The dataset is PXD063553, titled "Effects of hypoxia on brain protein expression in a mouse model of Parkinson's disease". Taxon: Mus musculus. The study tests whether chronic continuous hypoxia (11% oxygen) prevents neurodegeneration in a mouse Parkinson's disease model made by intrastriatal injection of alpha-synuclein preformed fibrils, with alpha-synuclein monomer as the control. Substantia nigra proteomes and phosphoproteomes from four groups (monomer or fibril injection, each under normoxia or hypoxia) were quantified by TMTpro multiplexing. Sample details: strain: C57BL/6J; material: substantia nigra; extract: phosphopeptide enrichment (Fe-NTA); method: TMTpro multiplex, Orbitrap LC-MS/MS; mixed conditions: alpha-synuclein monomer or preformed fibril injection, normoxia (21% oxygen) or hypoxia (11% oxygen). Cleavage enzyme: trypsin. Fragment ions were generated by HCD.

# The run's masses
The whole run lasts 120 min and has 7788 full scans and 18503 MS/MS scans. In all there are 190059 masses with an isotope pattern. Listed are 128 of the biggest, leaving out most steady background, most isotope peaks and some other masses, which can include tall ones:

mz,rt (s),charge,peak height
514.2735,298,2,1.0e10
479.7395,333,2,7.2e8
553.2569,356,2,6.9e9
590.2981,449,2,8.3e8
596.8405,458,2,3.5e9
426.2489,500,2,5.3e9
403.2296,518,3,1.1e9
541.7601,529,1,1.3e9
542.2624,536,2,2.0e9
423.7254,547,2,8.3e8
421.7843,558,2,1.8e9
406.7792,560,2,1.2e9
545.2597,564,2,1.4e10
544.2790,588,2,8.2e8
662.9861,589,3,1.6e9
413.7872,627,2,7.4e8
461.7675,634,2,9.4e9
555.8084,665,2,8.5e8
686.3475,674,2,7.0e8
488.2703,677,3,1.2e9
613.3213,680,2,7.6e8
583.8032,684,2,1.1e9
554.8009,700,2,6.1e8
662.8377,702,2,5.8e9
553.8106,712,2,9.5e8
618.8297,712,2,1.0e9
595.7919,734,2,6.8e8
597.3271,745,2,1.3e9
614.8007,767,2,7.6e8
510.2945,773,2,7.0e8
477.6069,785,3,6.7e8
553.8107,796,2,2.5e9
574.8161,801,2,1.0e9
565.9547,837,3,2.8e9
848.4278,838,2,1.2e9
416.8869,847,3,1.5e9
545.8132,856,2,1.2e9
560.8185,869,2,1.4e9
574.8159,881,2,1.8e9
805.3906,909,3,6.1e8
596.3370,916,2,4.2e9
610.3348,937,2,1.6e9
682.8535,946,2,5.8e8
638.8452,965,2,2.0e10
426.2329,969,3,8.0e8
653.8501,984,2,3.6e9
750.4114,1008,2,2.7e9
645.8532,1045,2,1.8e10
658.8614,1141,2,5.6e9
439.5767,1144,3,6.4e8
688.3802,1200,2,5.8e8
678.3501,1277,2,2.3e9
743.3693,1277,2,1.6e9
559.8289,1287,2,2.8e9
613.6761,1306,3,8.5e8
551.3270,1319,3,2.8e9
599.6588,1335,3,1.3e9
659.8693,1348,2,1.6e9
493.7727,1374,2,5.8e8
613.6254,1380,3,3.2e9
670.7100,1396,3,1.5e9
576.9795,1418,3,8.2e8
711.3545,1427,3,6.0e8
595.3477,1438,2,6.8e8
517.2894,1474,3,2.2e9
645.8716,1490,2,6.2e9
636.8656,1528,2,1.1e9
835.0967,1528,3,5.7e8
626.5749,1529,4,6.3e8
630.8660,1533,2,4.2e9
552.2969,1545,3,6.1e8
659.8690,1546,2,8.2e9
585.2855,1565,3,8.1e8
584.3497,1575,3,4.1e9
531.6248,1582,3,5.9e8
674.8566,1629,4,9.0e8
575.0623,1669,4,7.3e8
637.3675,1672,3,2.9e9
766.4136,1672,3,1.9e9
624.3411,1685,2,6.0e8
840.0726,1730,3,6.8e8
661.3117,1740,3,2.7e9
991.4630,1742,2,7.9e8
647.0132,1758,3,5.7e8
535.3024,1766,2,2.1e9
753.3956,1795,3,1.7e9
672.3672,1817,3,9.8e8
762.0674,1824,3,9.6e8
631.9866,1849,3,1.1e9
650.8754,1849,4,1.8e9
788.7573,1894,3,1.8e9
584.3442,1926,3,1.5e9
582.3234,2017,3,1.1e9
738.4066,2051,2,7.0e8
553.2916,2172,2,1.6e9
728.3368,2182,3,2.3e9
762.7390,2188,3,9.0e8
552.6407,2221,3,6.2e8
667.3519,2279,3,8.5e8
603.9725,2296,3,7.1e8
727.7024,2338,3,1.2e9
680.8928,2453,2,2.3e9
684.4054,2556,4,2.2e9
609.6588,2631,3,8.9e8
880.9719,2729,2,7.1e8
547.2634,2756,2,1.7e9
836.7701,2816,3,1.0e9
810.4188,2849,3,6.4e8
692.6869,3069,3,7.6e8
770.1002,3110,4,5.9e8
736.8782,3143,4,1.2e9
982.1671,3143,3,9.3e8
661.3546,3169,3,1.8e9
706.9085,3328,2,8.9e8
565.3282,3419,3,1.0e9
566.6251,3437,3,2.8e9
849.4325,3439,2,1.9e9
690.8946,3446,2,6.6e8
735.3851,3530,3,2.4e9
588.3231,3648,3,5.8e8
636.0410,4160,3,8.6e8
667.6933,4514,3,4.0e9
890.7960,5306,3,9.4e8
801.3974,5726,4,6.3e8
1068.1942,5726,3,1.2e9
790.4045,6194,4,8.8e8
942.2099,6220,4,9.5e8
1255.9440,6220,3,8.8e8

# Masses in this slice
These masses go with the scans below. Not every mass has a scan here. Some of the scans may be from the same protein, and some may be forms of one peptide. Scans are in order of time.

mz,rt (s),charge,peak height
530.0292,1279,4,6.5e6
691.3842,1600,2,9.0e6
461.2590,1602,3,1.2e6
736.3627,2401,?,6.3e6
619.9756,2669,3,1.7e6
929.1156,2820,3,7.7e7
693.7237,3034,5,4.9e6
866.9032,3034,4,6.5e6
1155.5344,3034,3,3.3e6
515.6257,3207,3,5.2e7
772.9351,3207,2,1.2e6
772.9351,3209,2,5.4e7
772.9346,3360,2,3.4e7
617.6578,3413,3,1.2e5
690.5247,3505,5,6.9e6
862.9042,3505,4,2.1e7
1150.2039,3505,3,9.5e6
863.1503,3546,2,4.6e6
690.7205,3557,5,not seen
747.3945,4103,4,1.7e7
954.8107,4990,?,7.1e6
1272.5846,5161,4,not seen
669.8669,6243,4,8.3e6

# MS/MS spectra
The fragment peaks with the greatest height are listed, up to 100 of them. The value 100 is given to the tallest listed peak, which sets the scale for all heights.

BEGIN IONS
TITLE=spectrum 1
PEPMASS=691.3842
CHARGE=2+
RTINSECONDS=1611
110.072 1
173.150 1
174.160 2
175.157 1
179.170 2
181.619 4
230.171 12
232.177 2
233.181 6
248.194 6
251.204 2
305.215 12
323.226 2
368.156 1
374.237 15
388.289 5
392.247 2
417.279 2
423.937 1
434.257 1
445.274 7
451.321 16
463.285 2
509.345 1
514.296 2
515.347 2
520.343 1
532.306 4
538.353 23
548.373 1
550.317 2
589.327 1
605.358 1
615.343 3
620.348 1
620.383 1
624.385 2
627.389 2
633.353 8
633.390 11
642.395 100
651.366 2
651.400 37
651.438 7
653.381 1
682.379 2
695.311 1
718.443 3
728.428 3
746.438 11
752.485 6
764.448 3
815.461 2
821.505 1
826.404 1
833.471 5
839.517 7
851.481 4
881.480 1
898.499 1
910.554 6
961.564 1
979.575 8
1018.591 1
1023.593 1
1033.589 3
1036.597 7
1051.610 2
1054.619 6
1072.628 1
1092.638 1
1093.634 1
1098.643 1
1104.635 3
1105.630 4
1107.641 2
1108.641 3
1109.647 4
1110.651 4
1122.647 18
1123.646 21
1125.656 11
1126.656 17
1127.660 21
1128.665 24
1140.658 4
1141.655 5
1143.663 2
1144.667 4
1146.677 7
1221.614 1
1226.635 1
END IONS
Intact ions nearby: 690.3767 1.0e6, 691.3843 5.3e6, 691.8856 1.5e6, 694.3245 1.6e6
Matched peaks: 305.215 is intact tag, 445.274 is b2-H3PO4, 451.321 is y1, 520.343 is y2-H2O, 532.306 is b3-H3PO4, 538.353 is y2, 633.353 is b4-H3PO4, 642.395 is precursor-H3PO4++, 651.438 is y3, 682.379 is precursor-H2O++, 746.438 is b5-H3PO4, 752.485 is y4, 821.505 is y5-H2O, 826.404 is b5-H2O, 833.471 is b6-H3PO4, 839.517 is y5, 910.554 is y6
Interpretation: [+304.2071]-S[+79.9663]ASTISK[+304.2071], 0.90; or [+304.2071]-SAS[+79.9663]TISK[+304.2071], 0.05
These differ only in where the modification sits.

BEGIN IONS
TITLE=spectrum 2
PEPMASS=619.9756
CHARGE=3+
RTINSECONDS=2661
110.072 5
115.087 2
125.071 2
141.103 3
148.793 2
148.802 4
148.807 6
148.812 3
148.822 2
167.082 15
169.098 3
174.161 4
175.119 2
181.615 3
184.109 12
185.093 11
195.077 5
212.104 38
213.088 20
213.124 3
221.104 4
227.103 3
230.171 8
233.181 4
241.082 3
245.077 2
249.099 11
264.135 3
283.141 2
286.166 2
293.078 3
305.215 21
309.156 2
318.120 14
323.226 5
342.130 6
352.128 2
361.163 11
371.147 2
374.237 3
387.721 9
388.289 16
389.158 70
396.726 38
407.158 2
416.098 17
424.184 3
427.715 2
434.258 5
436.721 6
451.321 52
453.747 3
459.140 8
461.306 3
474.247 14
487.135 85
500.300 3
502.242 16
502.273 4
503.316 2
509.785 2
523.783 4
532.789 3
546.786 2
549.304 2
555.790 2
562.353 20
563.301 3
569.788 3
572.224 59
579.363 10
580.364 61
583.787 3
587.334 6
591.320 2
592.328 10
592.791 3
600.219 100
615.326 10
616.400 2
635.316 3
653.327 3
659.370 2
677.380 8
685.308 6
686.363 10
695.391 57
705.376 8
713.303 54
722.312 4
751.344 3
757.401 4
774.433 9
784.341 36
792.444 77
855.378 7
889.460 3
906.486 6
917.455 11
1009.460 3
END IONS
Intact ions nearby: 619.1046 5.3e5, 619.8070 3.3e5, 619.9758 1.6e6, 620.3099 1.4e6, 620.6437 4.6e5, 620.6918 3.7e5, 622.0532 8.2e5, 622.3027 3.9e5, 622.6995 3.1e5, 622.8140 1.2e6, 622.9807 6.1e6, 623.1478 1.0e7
Matched peaks: none made
Interpretation: none found

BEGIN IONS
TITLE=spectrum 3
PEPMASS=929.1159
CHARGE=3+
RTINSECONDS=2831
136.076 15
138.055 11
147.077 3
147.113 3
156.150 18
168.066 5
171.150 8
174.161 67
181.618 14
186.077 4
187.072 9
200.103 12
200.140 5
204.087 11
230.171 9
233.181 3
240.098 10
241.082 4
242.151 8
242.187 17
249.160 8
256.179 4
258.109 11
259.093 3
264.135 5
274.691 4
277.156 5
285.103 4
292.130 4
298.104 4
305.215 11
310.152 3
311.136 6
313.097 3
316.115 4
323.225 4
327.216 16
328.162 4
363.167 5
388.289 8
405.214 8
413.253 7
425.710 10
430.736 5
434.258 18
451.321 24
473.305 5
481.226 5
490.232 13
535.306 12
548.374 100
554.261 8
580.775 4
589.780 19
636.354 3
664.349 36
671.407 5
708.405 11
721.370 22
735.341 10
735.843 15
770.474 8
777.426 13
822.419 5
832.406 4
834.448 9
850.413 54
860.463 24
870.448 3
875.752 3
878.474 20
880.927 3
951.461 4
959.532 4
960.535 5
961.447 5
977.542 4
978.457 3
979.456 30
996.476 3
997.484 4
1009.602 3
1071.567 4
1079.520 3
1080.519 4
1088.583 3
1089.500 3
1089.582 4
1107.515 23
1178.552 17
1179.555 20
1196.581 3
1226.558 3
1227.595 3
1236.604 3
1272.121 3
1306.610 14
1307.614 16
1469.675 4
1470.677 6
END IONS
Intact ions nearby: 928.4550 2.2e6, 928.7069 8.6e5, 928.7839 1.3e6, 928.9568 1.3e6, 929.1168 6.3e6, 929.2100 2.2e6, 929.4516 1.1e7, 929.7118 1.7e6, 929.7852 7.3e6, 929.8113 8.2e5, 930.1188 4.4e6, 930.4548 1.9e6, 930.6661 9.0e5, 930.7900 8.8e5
Matched peaks: 136.076 is Imm-Y, 187.072 is internal-EG, 200.103 is internal-QA, 240.098 is internal-EQ-H2O, 241.082 is internal-EE-H2O, 242.151 is internal-LQ, 249.160 is internal-YL-CO, 258.109 is internal-EQ, 259.093 is internal-EE, 264.135 is internal-QY-CO, 274.691 is y2++, 277.156 is internal-YL, 292.130 is internal-QY, 298.104 is internal-EGE-H2O, 305.215 is intact tag, 316.115 is internal-EGE, 328.162 is internal-QAQ, 363.167 is internal-AQY, 405.214 is internal-QYL, 434.258 is b1, 451.321 is y1, 535.306 is b2, 548.374 is y2, 636.354 is a3, 664.349 is b3, 708.405 is y3, 721.370 is b4, 777.426 is y4-H3PO4, 822.419 is a5, 832.406 is b5-H2O, 850.413 is b5, 878.474 is y5-H3PO4, 951.461 is a6, 961.447 is b6-H2O, 977.542 is y6-H3PO4, 979.456 is b6, 1079.520 is a7, 1080.519 is a7 isotope, 1089.500 is b7-H2O, 1107.515 is b7, 1178.552 is b8, 1179.555 is b8 isotope, 1306.610 is b9, 1307.614 is b9 isotope, 1469.675 is b10, 1470.677 is b10 isotope
Interpretation: [+304.2071]-ETEGEEQAQYLQVTS[+79.9663]C[+57.0215]PK[+304.2071], 0.95

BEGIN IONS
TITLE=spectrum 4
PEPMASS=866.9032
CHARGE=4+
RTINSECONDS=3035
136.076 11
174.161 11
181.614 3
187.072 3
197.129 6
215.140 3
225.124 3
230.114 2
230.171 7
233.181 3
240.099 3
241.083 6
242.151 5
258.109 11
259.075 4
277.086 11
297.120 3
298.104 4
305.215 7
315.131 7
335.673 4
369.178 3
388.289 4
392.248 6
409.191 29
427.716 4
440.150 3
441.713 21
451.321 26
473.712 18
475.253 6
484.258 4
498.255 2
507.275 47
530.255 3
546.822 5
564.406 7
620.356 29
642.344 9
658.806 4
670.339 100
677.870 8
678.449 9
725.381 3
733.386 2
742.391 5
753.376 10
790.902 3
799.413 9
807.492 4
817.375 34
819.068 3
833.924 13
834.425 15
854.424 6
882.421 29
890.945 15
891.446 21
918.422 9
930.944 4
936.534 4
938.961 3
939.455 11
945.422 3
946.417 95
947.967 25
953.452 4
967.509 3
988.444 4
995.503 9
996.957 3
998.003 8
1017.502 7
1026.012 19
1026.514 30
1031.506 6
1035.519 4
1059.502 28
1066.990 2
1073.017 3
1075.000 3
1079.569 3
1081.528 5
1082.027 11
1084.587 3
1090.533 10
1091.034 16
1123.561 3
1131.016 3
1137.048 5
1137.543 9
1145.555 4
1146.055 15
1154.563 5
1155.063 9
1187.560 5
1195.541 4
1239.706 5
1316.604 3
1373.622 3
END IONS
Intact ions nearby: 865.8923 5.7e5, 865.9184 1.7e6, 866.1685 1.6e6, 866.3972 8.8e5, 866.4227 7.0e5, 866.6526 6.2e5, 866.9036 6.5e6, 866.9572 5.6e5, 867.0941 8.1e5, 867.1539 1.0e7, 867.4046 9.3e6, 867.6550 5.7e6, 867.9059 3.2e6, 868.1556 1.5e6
Matched peaks: 136.076 is Imm-Y, 187.072 is internal-EG, 230.114 is internal-QE-CO, 240.099 is internal-QE-H2O, 242.151 is internal-IQ, 258.109 is internal-QE, 259.075 is internal-M[+15.9949]E-H2O, 277.086 is internal-M[+15.9949]E, 297.120 is internal-QEG-H2O, 305.215 is intact tag, 315.131 is internal-QEG, 392.248 is b1, 440.150 is internal-YM[+15.9949]E, 451.321 is y1, 507.275 is b2, 546.822 is y6++, 564.406 is y2, 620.356 is y7++, 642.344 is a3, 670.339 is b3, 677.870 is y8++, 678.449 is y3, 733.386 is y9-H2O++, 742.391 is y9++, 753.376 is b4-CH4SO, 790.902 is y10-NH3++, 799.413 is y10++, 807.492 is y4, 817.375 is b4, 833.924 is y11-H3PO4++, 834.425 is y11-H3PO4++ isotope, 882.421 is b5-CH4SO, 890.945 is y12-H3PO4++, 891.446 is y12-H3PO4++ isotope, 918.422 is a5, 936.534 is y5, 946.417 is b5, 947.967 is y13-H3PO4++, 988.444 is y13-NH3++, 995.503 is b6-CH4SO, 996.957 is y13++, 1026.012 is y15-H3PO4++, 1026.514 is y15-H3PO4++ isotope, 1031.506 is a6, 1059.502 is b6, 1075.000 is y15++, 1090.533 is y16-H3PO4++, 1091.034 is y16-H3PO4++ isotope, 1123.561 is b7-CH4SO, 1131.016 is y16-NH3++, 1154.563 is y17-H3PO4++, 1155.063 is y17-H3PO4++ isotope, 1187.560 is b7, 1239.706 is y7, 1316.604 is b8, 1373.622 is b9
Interpretation: [+304.2071]-SDYM[+15.9949]EIQEGVNNS[+79.9663]NEDFREENLK[+304.2071], 0.99

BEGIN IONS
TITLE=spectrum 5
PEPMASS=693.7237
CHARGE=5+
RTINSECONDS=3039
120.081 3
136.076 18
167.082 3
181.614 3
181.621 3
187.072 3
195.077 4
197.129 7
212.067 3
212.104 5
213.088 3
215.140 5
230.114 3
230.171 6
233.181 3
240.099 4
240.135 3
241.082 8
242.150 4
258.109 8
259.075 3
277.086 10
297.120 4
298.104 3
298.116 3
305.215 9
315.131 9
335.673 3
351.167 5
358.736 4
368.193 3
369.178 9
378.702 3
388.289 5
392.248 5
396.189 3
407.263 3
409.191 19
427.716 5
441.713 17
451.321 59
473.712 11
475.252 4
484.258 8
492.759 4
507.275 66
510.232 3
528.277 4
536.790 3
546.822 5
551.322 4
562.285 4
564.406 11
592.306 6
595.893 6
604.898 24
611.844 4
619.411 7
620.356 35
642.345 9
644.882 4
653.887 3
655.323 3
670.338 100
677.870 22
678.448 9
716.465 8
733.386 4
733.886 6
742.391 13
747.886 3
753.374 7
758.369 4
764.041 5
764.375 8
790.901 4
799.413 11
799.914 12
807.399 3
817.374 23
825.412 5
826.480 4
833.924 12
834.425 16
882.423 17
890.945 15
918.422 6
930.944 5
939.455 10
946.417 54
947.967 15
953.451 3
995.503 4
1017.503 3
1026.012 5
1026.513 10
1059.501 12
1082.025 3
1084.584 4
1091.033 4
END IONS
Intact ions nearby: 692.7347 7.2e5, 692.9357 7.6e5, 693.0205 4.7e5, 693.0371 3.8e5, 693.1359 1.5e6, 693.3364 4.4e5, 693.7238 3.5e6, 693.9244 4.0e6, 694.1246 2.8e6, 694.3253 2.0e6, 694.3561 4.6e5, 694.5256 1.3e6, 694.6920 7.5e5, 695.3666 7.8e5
Same neutral mass as scan 4, in a different charge state and at about the same time. The peaks in common include scan 4's y1, y2, y3, y6++, y7++, y8++, y9++ and y10++.
Matched peaks: 120.081 is Imm-F, 136.076 is Imm-Y, 187.072 is internal-EG, 230.114 is internal-QE-CO, 240.099 is internal-QE-H2O, 242.150 is internal-IQ, 258.109 is internal-QE, 259.075 is internal-M[+15.9949]E-H2O, 277.086 is internal-M[+15.9949]E, 297.120 is internal-QEG-H2O, 305.215 is intact tag, 315.131 is internal-QEG, 392.248 is b1, 451.321 is y1, 507.275 is b2, 546.822 is y6++, 564.406 is y2, 611.844 is y7-NH3++, 620.356 is y7++, 642.345 is a3, 670.338 is b3, 677.870 is y8++, 678.448 is y3, 733.386 is y9-H2O++, 733.886 is y9-H2O++ isotope, 742.391 is y9++, 753.374 is b4-CH4SO, 790.901 is y10-NH3++, 799.413 is y10++, 799.914 is y10++ isotope, 817.374 is b4, 833.924 is y11-H3PO4++, 834.425 is y11-H3PO4++ isotope, 882.423 is b5-CH4SO, 890.945 is y12-H3PO4++, 918.422 is a5, 946.417 is b5, 947.967 is y13-H3PO4++, 995.503 is b6-CH4SO, 1026.012 is y15-H3PO4++, 1026.513 is y15-H3PO4++ isotope, 1059.501 is b6
Interpretation: [+304.2071]-SDYM[+15.9949]EIQEGVNNS[+79.9663]NEDFREENLK[+304.2071], 0.99

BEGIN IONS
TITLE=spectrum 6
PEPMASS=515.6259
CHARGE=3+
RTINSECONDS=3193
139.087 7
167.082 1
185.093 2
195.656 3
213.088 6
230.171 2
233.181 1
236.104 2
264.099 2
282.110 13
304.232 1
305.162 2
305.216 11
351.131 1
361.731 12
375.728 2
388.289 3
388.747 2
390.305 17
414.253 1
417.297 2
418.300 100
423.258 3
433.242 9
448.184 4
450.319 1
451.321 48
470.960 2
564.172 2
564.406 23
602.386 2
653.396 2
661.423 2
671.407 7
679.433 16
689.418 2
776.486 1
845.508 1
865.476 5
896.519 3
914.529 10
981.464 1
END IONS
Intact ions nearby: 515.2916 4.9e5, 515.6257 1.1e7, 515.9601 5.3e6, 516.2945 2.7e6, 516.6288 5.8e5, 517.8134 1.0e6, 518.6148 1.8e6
Matched peaks: 167.082 is internal-PS-H2O, 185.093 is internal-PS, 213.088 is internal-PD, 305.216 is intact tag, 388.747 is y4++, 390.305 is a1, 418.300 is b1, 423.258 is y5-H3PO4++, 451.321 is y1, 564.172 is internal-PSS[+79.9663]PD, 564.406 is y2, 602.386 is b3, 661.423 is y3-H2O, 671.407 is b4-H3PO4, 679.433 is y3, 776.486 is y4, 845.508 is y5-H3PO4, 981.464 is b6
Interpretation: [+304.2071]-IPSS[+79.9663]PDLK[+304.2071], 0.99

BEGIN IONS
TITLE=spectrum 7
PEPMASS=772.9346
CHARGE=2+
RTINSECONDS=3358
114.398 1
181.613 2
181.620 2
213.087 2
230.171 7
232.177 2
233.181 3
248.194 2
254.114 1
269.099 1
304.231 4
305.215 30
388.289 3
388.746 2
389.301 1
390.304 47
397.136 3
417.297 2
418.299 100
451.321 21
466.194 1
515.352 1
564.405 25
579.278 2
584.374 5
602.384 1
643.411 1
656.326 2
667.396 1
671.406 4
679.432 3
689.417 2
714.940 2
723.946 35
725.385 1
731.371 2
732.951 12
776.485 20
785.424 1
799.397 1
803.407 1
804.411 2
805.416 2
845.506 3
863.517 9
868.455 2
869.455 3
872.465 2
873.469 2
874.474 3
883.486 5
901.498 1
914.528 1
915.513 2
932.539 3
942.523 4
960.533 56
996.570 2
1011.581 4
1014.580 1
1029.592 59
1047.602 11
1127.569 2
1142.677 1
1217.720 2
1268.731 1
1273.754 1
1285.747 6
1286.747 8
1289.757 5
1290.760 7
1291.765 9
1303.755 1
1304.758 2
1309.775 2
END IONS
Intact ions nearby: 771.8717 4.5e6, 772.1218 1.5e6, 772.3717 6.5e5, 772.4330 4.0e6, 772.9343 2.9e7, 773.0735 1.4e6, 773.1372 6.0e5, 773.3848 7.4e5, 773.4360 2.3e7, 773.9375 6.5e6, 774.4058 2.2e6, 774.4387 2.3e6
Matched peaks: 213.087 is internal-PD, 305.215 is intact tag, 388.746 is y4++, 390.304 is a1, 418.299 is b1, 451.321 is y1, 515.352 is b2, 564.405 is y2, 584.374 is b3-H3PO4, 671.406 is b4-H3PO4, 679.432 is y3, 723.946 is precursor-H3PO4++, 776.485 is y4, 845.506 is y5-H2O, 863.517 is y5, 883.486 is b6-H3PO4, 932.539 is y6-H3PO4, 996.570 is b7-H3PO4, 1029.592 is y7-H3PO4, 1127.569 is y7
Interpretation: [+304.2071]-IPS[+79.9663]SPDLK[+304.2071], 0.50; or [+304.2071]-IPSS[+79.9663]PDLK[+304.2071], 0.50
These differ only in where the modification sits.

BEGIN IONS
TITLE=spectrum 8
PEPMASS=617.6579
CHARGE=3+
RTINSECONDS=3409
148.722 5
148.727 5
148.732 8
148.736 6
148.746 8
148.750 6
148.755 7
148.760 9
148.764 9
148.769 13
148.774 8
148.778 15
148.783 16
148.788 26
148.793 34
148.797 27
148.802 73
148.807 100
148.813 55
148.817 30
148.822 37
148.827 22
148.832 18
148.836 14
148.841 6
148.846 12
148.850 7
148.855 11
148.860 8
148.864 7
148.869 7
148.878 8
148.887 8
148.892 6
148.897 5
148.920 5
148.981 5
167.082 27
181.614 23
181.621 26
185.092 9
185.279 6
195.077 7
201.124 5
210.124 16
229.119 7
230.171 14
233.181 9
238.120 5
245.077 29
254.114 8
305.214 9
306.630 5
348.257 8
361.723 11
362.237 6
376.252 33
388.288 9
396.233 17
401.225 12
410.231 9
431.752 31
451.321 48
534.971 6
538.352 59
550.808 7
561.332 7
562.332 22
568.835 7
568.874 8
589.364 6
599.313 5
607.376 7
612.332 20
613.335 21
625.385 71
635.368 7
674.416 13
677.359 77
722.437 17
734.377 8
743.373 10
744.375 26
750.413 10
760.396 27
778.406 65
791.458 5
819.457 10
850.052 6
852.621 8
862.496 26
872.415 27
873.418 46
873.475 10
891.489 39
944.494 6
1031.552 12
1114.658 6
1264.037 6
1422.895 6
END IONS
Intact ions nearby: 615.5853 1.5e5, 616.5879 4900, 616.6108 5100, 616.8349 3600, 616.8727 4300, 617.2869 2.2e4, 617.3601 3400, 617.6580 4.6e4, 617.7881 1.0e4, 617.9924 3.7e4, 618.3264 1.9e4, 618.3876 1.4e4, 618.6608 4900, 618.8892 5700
Matched peaks: 305.214 is intact tag, 348.257 is a1, 361.723 is y4++, 376.252 is b1, 396.233 is y5-H3PO4++, 431.752 is y6-H3PO4++, 451.321 is y1, 538.352 is y2, 562.332 is b2, 607.376 is y3-H2O, 625.385 is y3, 677.359 is b3, 722.437 is y4, 750.413 is a4, 760.396 is b4-H2O, 778.406 is b4, 791.458 is y5-H3PO4, 862.496 is y6-H3PO4, 872.415 is y5-NH3, 873.475 is b5-H2O, 891.489 is b5, 1031.552 is b7-H3PO4
Interpretation: [+304.2071]-AWDTLAS[+79.9663]PSSK[+304.2071], 0.99

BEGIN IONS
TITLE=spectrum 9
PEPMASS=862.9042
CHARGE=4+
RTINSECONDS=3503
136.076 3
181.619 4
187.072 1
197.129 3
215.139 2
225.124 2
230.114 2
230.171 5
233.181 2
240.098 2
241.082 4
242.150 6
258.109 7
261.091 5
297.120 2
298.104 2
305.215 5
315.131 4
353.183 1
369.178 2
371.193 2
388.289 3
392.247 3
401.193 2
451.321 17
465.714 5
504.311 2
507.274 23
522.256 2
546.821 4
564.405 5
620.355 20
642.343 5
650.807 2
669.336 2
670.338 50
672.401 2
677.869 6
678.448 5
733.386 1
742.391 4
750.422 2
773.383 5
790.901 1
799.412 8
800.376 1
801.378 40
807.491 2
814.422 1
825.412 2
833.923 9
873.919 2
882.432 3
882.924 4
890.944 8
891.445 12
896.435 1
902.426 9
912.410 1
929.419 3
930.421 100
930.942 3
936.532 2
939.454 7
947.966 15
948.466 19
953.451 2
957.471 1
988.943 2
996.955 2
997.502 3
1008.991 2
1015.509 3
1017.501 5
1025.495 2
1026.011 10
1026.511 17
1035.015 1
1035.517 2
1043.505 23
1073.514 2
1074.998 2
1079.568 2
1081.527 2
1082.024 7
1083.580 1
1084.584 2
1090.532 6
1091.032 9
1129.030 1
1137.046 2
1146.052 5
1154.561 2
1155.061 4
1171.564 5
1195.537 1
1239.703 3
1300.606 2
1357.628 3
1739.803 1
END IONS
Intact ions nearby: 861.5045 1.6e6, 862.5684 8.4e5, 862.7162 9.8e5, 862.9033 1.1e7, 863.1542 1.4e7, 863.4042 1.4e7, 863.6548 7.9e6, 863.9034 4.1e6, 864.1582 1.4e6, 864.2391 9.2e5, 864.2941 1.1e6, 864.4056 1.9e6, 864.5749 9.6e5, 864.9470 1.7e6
Against scan 5, the neutral mass is about 15.99 Da lighter. Recurring here: that scan's y1, y2, y3, y6++, y7++, y8++, y9++ and y10++. Moved by the same mass: that scan's b4 to 801.378, b5 to 930.421, b6 to 1043.505.
Matched peaks: 136.076 is Imm-Y, 187.072 is internal-EG, 230.114 is internal-QE-CO, 240.098 is internal-QE-H2O, 242.150 is internal-IQ, 258.109 is internal-QE, 261.091 is internal-ME, 297.120 is internal-QEG-H2O, 305.215 is intact tag, 315.131 is internal-QEG, 353.183 is internal-EIQ-H2O, 371.193 is internal-EIQ, 392.247 is b1, 451.321 is y1, 507.274 is b2, 546.821 is y6++, 564.405 is y2, 620.355 is y7++, 642.343 is a3, 670.338 is b3, 677.869 is y8++, 678.448 is y3, 733.386 is y9-H2O++, 742.391 is y9++, 773.383 is a4, 790.901 is y10-NH3++, 799.412 is y10++, 801.378 is b4, 807.491 is y4, 833.923 is y11-H3PO4++, 890.944 is y12-H3PO4++, 891.445 is y12-H3PO4++ isotope, 902.426 is a5, 912.410 is b5-H2O, 930.421 is b5, 936.532 is y5, 947.966 is y13-H3PO4++, 948.466 is y13-H3PO4++ isotope, 996.955 is y13++, 997.502 is y14-H3PO4++, 1015.509 is a6, 1025.495 is b6-H2O, 1026.011 is y15-H3PO4++, 1026.511 is y15-H3PO4++ isotope, 1043.505 is b6, 1074.998 is y15++, 1090.532 is y16-H3PO4++, 1091.032 is y16-H3PO4++ isotope, 1154.561 is y17-H3PO4++, 1155.061 is y17-H3PO4++ isotope, 1171.564 is b7, 1239.703 is y7, 1300.606 is b8, 1357.628 is b9
Interpretation: [+304.2071]-SDYMEIQEGVNNS[+79.9663]NEDFREENLK[+304.2071], 0.99

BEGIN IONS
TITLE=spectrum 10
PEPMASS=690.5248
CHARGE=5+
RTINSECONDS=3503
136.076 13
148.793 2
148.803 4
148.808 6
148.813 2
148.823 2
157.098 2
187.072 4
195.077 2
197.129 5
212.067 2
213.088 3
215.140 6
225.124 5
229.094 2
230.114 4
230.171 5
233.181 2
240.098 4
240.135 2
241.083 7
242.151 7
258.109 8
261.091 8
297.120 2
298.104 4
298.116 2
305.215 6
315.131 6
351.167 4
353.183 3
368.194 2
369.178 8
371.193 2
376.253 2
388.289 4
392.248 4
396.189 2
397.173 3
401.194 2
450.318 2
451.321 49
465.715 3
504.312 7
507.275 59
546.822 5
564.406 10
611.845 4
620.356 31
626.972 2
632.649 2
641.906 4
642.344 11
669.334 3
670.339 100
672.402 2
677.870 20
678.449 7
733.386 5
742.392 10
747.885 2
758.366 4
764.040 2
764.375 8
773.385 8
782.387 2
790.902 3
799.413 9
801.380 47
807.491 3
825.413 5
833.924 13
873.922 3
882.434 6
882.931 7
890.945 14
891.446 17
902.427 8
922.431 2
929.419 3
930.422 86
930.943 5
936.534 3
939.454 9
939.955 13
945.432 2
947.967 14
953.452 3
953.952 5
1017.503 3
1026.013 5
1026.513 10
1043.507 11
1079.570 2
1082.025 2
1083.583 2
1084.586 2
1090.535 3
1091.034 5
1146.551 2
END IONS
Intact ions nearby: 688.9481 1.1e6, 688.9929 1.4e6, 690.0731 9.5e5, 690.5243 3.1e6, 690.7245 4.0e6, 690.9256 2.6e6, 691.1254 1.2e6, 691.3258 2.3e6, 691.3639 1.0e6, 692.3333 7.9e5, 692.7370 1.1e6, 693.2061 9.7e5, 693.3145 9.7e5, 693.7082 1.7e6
Same neutral mass as scan 9, in a different charge state and at about the same time. Shared peaks include that scan's y3, y4, y5, y6++, y7++, y8++, y9++ and y10++.
Matched peaks: 136.076 is Imm-Y, 157.098 is internal-GV, 187.072 is internal-EG, 229.094 is internal-NN, 230.114 is internal-QE-CO, 240.098 is internal-QE-H2O, 242.151 is internal-IQ, 258.109 is internal-QE, 261.091 is internal-ME, 297.120 is internal-QEG-H2O, 305.215 is intact tag, 315.131 is internal-QEG, 353.183 is internal-EIQ-H2O, 371.193 is internal-EIQ, 392.248 is b1, 451.321 is y1, 507.275 is b2, 546.822 is y6++, 564.406 is y2, 611.845 is y7-NH3++, 620.356 is y7++, 642.344 is a3, 670.339 is b3, 677.870 is y8++, 678.449 is y3, 733.386 is y9-H2O++, 742.392 is y9++, 773.385 is a4, 790.902 is y10-NH3++, 799.413 is y10++, 801.380 is b4, 807.491 is y4, 833.924 is y11-H3PO4++, 890.945 is y12-H3PO4++, 891.446 is y12-H3PO4++ isotope, 902.427 is a5, 930.422 is b5, 936.534 is y5, 947.967 is y13-H3PO4++, 1026.013 is y15-H3PO4++, 1026.513 is y15-H3PO4++ isotope, 1043.507 is b6, 1090.535 is y16-H3PO4++, 1091.034 is y16-H3PO4++ isotope
Interpretation: [+304.2071]-SDYMEIQEGVNNS[+79.9663]NEDFREENLK[+304.2071], 0.99

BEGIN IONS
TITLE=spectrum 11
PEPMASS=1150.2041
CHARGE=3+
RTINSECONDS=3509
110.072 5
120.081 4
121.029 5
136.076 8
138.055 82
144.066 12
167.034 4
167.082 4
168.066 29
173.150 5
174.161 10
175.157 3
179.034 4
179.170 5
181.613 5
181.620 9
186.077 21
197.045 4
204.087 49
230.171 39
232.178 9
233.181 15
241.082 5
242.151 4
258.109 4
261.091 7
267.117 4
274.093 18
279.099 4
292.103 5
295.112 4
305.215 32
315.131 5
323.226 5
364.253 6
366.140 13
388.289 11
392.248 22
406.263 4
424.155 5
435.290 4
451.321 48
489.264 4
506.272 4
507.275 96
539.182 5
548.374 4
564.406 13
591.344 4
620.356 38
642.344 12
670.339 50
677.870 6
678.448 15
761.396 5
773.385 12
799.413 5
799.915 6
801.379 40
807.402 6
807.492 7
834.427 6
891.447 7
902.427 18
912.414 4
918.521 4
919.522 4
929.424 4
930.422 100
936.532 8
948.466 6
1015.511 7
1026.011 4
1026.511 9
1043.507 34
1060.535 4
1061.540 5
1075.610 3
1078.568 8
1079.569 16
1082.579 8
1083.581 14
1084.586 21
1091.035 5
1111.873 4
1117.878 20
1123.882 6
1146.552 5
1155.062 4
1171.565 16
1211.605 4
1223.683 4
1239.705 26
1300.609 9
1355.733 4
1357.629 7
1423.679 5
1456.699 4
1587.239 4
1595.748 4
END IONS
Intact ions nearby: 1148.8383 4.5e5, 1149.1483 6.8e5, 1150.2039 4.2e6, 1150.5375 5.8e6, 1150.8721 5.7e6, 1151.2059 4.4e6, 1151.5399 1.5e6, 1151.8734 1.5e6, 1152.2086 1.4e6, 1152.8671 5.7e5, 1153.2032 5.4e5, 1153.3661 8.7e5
Same neutral mass as scan 9, at another charge and at about the same time. Shared peaks include that scan's y2, y3, y4, y5, y7, y7++, y8++ and y10++.
Matched peaks: 120.081 is Imm-F, 136.076 is Imm-Y, 242.151 is internal-IQ, 258.109 is internal-QE, 261.091 is internal-ME, 267.117 is internal-YM-CO, 279.099 is internal-DY, 295.112 is internal-YM, 305.215 is intact tag, 315.131 is internal-QEG, 364.253 is a1, 392.248 is b1, 424.155 is internal-YME, 451.321 is y1, 489.264 is b2-H2O, 507.275 is b2, 539.182 is internal-DYME, 564.406 is y2, 620.356 is y7++, 642.344 is a3, 670.339 is b3, 677.870 is y8++, 678.448 is y3, 773.385 is a4, 799.413 is y10++, 799.915 is y10++ isotope, 801.379 is b4, 807.492 is y4, 902.427 is a5, 912.414 is b5-H2O, 918.521 is y5-H2O, 919.522 is y5-H2O isotope, 930.422 is b5, 936.532 is y5, 1015.511 is a6, 1026.011 is y15-H3PO4++, 1026.511 is y15-H3PO4++ isotope, 1043.507 is b6, 1075.610 is y6-NH3, 1171.565 is b7, 1239.705 is y7, 1300.609 is b8, 1357.629 is b9, 1456.699 is b10
Interpretation: [+304.2071]-SDYMEIQEGVNNS[+79.9663]NEDFREENLK[+304.2071], 0.99

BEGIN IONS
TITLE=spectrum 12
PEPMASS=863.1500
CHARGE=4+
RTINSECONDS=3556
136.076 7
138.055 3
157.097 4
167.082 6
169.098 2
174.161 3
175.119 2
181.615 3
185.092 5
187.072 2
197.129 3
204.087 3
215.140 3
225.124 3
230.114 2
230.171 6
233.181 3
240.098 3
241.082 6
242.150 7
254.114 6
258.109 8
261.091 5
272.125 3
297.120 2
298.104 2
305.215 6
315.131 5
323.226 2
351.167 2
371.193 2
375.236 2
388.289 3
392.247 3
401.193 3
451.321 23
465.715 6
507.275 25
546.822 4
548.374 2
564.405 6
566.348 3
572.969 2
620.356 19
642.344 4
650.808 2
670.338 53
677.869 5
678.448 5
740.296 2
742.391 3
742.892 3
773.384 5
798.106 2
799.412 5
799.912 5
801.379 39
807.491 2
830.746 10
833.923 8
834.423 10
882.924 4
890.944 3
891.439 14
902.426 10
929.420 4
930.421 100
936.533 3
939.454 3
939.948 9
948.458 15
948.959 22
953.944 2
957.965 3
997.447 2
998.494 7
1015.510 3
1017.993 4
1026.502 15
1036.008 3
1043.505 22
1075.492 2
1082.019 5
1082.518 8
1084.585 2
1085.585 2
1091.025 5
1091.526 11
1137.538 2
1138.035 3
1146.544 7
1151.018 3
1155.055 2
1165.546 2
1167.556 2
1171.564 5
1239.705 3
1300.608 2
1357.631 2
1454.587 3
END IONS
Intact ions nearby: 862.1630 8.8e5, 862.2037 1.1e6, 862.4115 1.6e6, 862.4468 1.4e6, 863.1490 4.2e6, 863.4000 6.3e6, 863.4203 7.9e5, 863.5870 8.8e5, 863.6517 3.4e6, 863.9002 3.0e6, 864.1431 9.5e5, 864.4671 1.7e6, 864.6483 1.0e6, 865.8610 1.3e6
Matched peaks: 136.076 is Imm-Y, 157.097 is internal-GV, 187.072 is internal-EG, 230.114 is internal-QE-CO, 240.098 is internal-QE-H2O, 242.150 is internal-IQ, 258.109 is internal-QE, 261.091 is internal-ME, 272.125 is internal-GVN[+0.9840], 297.120 is internal-QEG-H2O, 305.215 is intact tag, 315.131 is internal-QEG, 371.193 is internal-EIQ, 392.247 is b1, 451.321 is y1, 507.275 is b2, 546.822 is y6++, 564.405 is y2, 620.356 is y7++, 642.344 is a3, 670.338 is b3, 677.869 is y8++, 678.448 is y3, 742.391 is y9++, 742.892 is y9++ isotope, 773.384 is a4, 799.412 is y10++, 799.912 is y10++ isotope, 801.379 is b4, 807.491 is y4, 833.923 is y11-H3PO4++, 834.423 is y11-H3PO4++ isotope, 890.944 is y12-H3PO4++, 902.426 is a5, 930.421 is b5, 936.533 is y5, 948.458 is y13-H3PO4++, 948.959 is y13-H3PO4++ isotope, 997.447 is y13++, 1015.510 is a6, 1026.502 is y15-H3PO4++, 1043.505 is b6, 1075.492 is y15++, 1091.025 is y16-H3PO4++, 1091.526 is y16-H3PO4++ isotope, 1155.055 is y17-H3PO4++, 1171.564 is b7, 1239.705 is y7, 1300.608 is b8, 1357.631 is b9
Interpretation: [+304.2071]-SDYMEIQEGVN[+0.9840]NS[+79.9663]NEDFREENLK[+304.2071], 0.45; or [+304.2071]-SDYMEIQEGVNN[+0.9840]S[+79.9663]NEDFREENLK[+304.2071], 0.40

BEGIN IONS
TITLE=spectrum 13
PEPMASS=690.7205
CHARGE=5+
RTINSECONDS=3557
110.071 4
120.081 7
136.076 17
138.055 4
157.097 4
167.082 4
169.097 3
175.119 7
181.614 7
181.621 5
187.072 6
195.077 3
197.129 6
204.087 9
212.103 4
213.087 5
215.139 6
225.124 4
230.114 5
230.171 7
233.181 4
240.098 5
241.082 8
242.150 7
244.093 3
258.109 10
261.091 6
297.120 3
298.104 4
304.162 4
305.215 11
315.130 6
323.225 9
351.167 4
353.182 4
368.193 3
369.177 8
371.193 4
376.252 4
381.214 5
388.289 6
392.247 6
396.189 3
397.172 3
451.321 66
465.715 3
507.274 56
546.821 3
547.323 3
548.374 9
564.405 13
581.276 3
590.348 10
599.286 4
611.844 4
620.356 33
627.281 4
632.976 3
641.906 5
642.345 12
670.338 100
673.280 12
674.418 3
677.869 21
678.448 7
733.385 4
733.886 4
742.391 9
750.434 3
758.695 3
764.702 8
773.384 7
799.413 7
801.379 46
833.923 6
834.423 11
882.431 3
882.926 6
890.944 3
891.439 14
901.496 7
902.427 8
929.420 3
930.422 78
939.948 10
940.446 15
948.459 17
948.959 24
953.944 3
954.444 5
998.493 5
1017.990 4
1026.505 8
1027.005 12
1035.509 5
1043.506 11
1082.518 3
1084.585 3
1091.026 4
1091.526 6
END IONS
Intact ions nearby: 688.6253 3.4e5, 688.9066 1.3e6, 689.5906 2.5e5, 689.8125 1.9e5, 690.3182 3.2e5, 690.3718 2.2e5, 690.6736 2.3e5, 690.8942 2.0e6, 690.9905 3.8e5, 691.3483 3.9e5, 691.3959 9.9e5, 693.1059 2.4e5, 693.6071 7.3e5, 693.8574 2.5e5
Relative to scan 11, this peptide measures about 0.98 Da heavier. Shared peaks include scan 11's b5, b6, y1, y2, y3, y7++, y8++ and y10++.
Matched peaks: 120.081 is Imm-F, 136.076 is Imm-Y, 157.097 is internal-GV, 187.072 is internal-EG, 230.114 is internal-QE-CO, 240.098 is internal-QE-H2O, 242.150 is internal-IQ, 244.093 is internal-NE, 258.109 is internal-QE, 261.091 is internal-ME, 297.120 is internal-QEG-H2O, 305.215 is intact tag, 315.130 is internal-QEG, 353.182 is internal-EIQ-H2O, 371.193 is internal-EIQ, 392.247 is b1, 451.321 is y1, 507.274 is b2, 546.821 is y6++, 547.323 is y6++ isotope, 564.405 is y2, 611.844 is y7-NH3++, 620.356 is y7++, 627.281 is y12+++, 642.345 is a3, 670.338 is b3, 677.869 is y8++, 678.448 is y3, 733.385 is y9-H2O++, 733.886 is y9-H2O++ isotope, 742.391 is y9++, 773.384 is a4, 799.413 is y10++, 801.379 is b4, 833.923 is y11-H3PO4++, 834.423 is y11-H3PO4++ isotope, 891.439 is y12-H3PO4++, 902.427 is a5, 930.422 is b5, 948.459 is y13-H3PO4++, 948.959 is y13-H3PO4++ isotope, 1026.505 is y15-H3PO4++, 1027.005 is y15-H3PO4++ isotope, 1043.506 is b6, 1091.026 is y16-H3PO4++, 1091.526 is y16-H3PO4++ isotope
Interpretation: [+304.2071]-SDYMEIQEGVNN[+0.9840]S[+79.9663]NEDFREENLK[+304.2071], 0.50; or [+304.2071]-SDYMEIQEGVN[+0.9840]NS[+79.9663]NEDFREENLK[+304.2071], 0.35

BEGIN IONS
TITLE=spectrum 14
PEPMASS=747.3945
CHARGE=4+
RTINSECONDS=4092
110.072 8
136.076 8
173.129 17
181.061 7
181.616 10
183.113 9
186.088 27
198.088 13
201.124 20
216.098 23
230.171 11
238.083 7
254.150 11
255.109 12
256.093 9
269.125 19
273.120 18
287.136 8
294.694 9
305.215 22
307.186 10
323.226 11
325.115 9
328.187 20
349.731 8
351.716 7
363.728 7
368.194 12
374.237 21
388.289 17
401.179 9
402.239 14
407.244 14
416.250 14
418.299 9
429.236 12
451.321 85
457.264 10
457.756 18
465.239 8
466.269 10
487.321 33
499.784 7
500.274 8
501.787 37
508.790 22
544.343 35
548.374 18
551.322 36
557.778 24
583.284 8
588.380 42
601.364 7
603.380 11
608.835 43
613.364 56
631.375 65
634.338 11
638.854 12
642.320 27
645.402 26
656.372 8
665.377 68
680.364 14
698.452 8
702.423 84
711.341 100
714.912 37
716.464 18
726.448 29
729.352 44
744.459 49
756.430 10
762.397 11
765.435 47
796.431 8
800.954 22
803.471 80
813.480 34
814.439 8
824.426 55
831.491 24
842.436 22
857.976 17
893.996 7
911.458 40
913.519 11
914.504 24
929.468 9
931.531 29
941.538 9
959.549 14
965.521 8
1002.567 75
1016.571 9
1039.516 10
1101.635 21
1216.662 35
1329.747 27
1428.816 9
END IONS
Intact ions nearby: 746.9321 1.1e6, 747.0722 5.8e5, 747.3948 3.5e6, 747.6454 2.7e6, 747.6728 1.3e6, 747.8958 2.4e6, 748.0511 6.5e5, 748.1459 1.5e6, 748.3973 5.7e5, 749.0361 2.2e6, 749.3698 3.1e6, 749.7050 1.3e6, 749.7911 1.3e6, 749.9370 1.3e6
Matched peaks: 110.072 is Imm-H, 173.129 is internal-SL-CO, 183.113 is internal-SL-H2O, 186.088 is internal-QG, 198.088 is internal-SQ-H2O, 201.124 is internal-SL, 216.098 is internal-SQ, 255.109 is internal-SQG-H2O, 269.125 is internal-NAT-H2O, 273.120 is internal-SQG, 287.136 is internal-NAT, 294.694 is y2++, 305.215 is intact tag, 328.187 is internal-VLD, 351.716 is y4++, 402.239 is y5++, 429.236 is internal-TVLD, 451.321 is y1, 457.264 is y6-H2O++, 457.756 is y6-NH3++, 466.269 is y6++, 487.321 is b2-H3PO4, 501.787 is y7++, 544.343 is b3-H3PO4, 551.322 is y8++, 588.380 is y2, 608.835 is y9++, 631.375 is b4-H3PO4, 642.320 is b3, 645.402 is y3, 656.372 is y10-H2O++, 665.377 is y10++, 702.423 is y4, 711.341 is b4-H2O, 714.912 is y11++, 729.352 is b4, 744.459 is b5-H3PO4, 756.430 is y12-H2O++, 765.435 is y12++, 800.954 is y13++, 803.471 is y5, 814.439 is a5, 824.426 is b5-H2O, 831.491 is b6-H3PO4, 842.436 is b5, 857.976 is y14++, 911.458 is b6-H2O, 913.519 is y6-H2O, 914.504 is y6-NH3, 929.468 is b6, 931.531 is y6, 959.549 is b7-H3PO4, 965.521 is y17++, 1002.567 is y7, 1016.571 is b8-H3PO4, 1039.516 is b7-H2O, 1101.635 is y8, 1216.662 is y9, 1329.747 is y10, 1428.816 is y11
Interpretation: [+304.2071]-S[+79.9663]LGSLSQGSANATVLDVAQTGGHK[+304.2071], 0.99

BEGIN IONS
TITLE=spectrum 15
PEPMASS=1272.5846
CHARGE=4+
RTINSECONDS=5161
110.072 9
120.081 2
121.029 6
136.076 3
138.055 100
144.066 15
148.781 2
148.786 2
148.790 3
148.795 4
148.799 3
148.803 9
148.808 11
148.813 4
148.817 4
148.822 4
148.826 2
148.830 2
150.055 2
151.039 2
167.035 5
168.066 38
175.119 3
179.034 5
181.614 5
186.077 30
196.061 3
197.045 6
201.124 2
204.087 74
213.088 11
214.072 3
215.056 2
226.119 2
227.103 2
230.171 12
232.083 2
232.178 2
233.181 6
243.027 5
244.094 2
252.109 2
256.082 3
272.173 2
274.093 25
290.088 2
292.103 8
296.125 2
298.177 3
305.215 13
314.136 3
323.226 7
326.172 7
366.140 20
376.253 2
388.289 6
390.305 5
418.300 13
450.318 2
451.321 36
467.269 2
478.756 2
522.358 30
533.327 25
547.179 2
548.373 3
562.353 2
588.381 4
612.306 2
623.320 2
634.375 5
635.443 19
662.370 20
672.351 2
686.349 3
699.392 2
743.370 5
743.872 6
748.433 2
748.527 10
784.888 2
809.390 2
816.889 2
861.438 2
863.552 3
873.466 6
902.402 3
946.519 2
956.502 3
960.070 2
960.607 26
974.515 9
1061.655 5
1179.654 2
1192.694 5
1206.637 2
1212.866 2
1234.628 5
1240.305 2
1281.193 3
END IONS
Matched peaks: none made
Interpretation: no confident match

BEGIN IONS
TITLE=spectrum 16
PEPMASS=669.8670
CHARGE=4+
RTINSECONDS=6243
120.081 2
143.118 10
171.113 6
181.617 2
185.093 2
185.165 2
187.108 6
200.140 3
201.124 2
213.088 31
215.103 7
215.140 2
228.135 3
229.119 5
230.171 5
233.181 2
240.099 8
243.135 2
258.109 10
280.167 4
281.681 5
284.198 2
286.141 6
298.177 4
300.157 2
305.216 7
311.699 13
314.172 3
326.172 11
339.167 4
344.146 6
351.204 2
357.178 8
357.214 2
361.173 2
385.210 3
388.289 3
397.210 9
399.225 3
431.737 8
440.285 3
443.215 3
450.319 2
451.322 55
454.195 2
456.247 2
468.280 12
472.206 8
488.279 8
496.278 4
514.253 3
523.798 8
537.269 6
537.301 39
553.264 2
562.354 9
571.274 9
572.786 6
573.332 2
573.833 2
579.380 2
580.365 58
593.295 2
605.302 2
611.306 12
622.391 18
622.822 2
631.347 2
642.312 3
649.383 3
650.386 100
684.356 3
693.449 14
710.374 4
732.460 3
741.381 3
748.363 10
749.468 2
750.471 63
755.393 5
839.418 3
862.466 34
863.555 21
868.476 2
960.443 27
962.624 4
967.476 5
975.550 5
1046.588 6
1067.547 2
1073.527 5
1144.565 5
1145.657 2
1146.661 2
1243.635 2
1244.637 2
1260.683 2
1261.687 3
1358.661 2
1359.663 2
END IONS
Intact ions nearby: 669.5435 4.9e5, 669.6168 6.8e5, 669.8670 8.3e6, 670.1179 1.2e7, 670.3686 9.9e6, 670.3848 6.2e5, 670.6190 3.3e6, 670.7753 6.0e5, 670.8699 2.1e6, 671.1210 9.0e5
Matched peaks: 143.118 is internal-AV-CO, 171.113 is internal-AV, 185.093 is internal-PD-CO, 187.108 is internal-VD-CO, 200.140 is internal-QV-CO, 201.124 is internal-DL-CO, 213.088 is internal-PD, 215.103 is internal-VD, 215.140 is internal-LE-CO, 228.135 is internal-QV, 229.119 is internal-DL, 240.099 is internal-EQ-H2O, 243.135 is internal-LE, 258.109 is internal-EQ, 281.681 is y2-H2O++, 284.198 is internal-LAV, 286.141 is internal-AVD, 300.157 is internal-DLA, 305.216 is intact tag, 314.172 is internal-VDV, 326.172 is internal-IPD, 339.167 is internal-VEQ-H2O, 344.146 is internal-DVE, 357.178 is internal-VEQ, 385.210 is internal-AVDV, 397.210 is internal-PDLA, 399.225 is internal-DLAV, 440.285 is a1, 443.215 is internal-VDVE, 451.322 is y1, 456.247 is internal-VEQV, 468.280 is b1, 472.206 is internal-DVEQ, 496.278 is internal-PDLAV, 537.301 is b2-H3PO4, 562.354 is y2-H2O, 580.365 is y2, 611.306 is internal-PDLAVD, 650.386 is b3-H3PO4, 693.449 is y3, 732.460 is y4-H2O, 748.363 is b3, 750.471 is y4, 862.466 is b5-H3PO4, 863.555 is y5, 960.443 is b5, 962.624 is y6, 975.550 is b6-H3PO4, 1046.588 is b7-H3PO4, 1073.527 is b6, 1144.565 is b7, 1145.657 is b8-H3PO4, 1146.661 is b8-H3PO4 isotope, 1243.635 is b8, 1244.637 is b8 isotope, 1260.683 is b9-H3PO4, 1261.687 is b9-H3PO4 isotope, 1358.661 is b9, 1359.663 is b9 isotope
Interpretation: [+304.2071]-YS[+79.9663]IPDLAVDVEQVIGLEK[+304.2071], 0.99

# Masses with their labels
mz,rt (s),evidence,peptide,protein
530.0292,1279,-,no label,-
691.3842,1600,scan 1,[+304.2071]-S[+79.9663]ASTISK[+304.2071] (site uncertain),Kcna2
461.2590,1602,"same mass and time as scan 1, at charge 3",[+304.2071]-S[+79.9663]ASTISK[+304.2071] (site uncertain),Kcna2
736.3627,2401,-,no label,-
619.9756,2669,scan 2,no label,-
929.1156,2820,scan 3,[+304.2071]-ETEGEEQAQYLQVTS[+79.9663]C[+57.0215]PK[+304.2071],Kcna2
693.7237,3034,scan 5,[+304.2071]-SDYM[+15.9949]EIQEGVNNS[+79.9663]NEDFREENLK[+304.2071],Kcna2
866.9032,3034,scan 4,[+304.2071]-SDYM[+15.9949]EIQEGVNNS[+79.9663]NEDFREENLK[+304.2071],Kcna2
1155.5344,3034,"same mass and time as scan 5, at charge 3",[+304.2071]-SDYM[+15.9949]EIQEGVNNS[+79.9663]NEDFREENLK[+304.2071],Kcna2
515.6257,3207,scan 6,[+304.2071]-IPSS[+79.9663]PDLK[+304.2071],Kcna2
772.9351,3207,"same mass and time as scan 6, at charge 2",[+304.2071]-IPSS[+79.9663]PDLK[+304.2071],Kcna2
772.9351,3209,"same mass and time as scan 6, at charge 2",[+304.2071]-IPSS[+79.9663]PDLK[+304.2071],Kcna2
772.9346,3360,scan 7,[+304.2071]-IPS[+79.9663]SPDLK[+304.2071] (site uncertain),Kcna2
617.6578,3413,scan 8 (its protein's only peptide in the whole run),[+304.2071]-AWDTLAS[+79.9663]PSSK[+304.2071],Lats2 (rests on one peptide)
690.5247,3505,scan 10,[+304.2071]-SDYMEIQEGVNNS[+79.9663]NEDFREENLK[+304.2071],Kcna2
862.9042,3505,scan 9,[+304.2071]-SDYMEIQEGVNNS[+79.9663]NEDFREENLK[+304.2071],Kcna2
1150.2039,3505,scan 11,[+304.2071]-SDYMEIQEGVNNS[+79.9663]NEDFREENLK[+304.2071],Kcna2
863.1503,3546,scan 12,[+304.2071]-SDYMEIQEGVN[+0.9840]NS[+79.9663]NEDFREENLK[+304.2071] (uncertain),Kcna2
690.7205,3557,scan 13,[+304.2071]-SDYMEIQEGVNN[+0.9840]S[+79.9663]NEDFREENLK[+304.2071] (uncertain),Kcna2
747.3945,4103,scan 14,[+304.2071]-S[+79.9663]LGSLSQGSANATVLDVAQTGGHK[+304.2071],Rapgef2
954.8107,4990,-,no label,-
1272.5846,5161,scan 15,no label,-
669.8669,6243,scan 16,[+304.2071]-YS[+79.9663]IPDLAVDVEQVIGLEK[+304.2071],Rapgef2

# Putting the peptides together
- Scans 1, 3, 4, 5, 6, 7, 9, 10, 11, 12 and 13: 4 peptides of Potassium voltage-gated channel subfamily A member 2 (Kcna2, P63141). These scans cover residues 420-445 and 449-478 of its 499 residues.
- Scans 14 and 16: 2 peptides of Rap guanine nucleotide exchange factor 2 (Rapgef2, Q8CHG7). These scans cover residues 500-517 and 930-953 of its 1496 residues.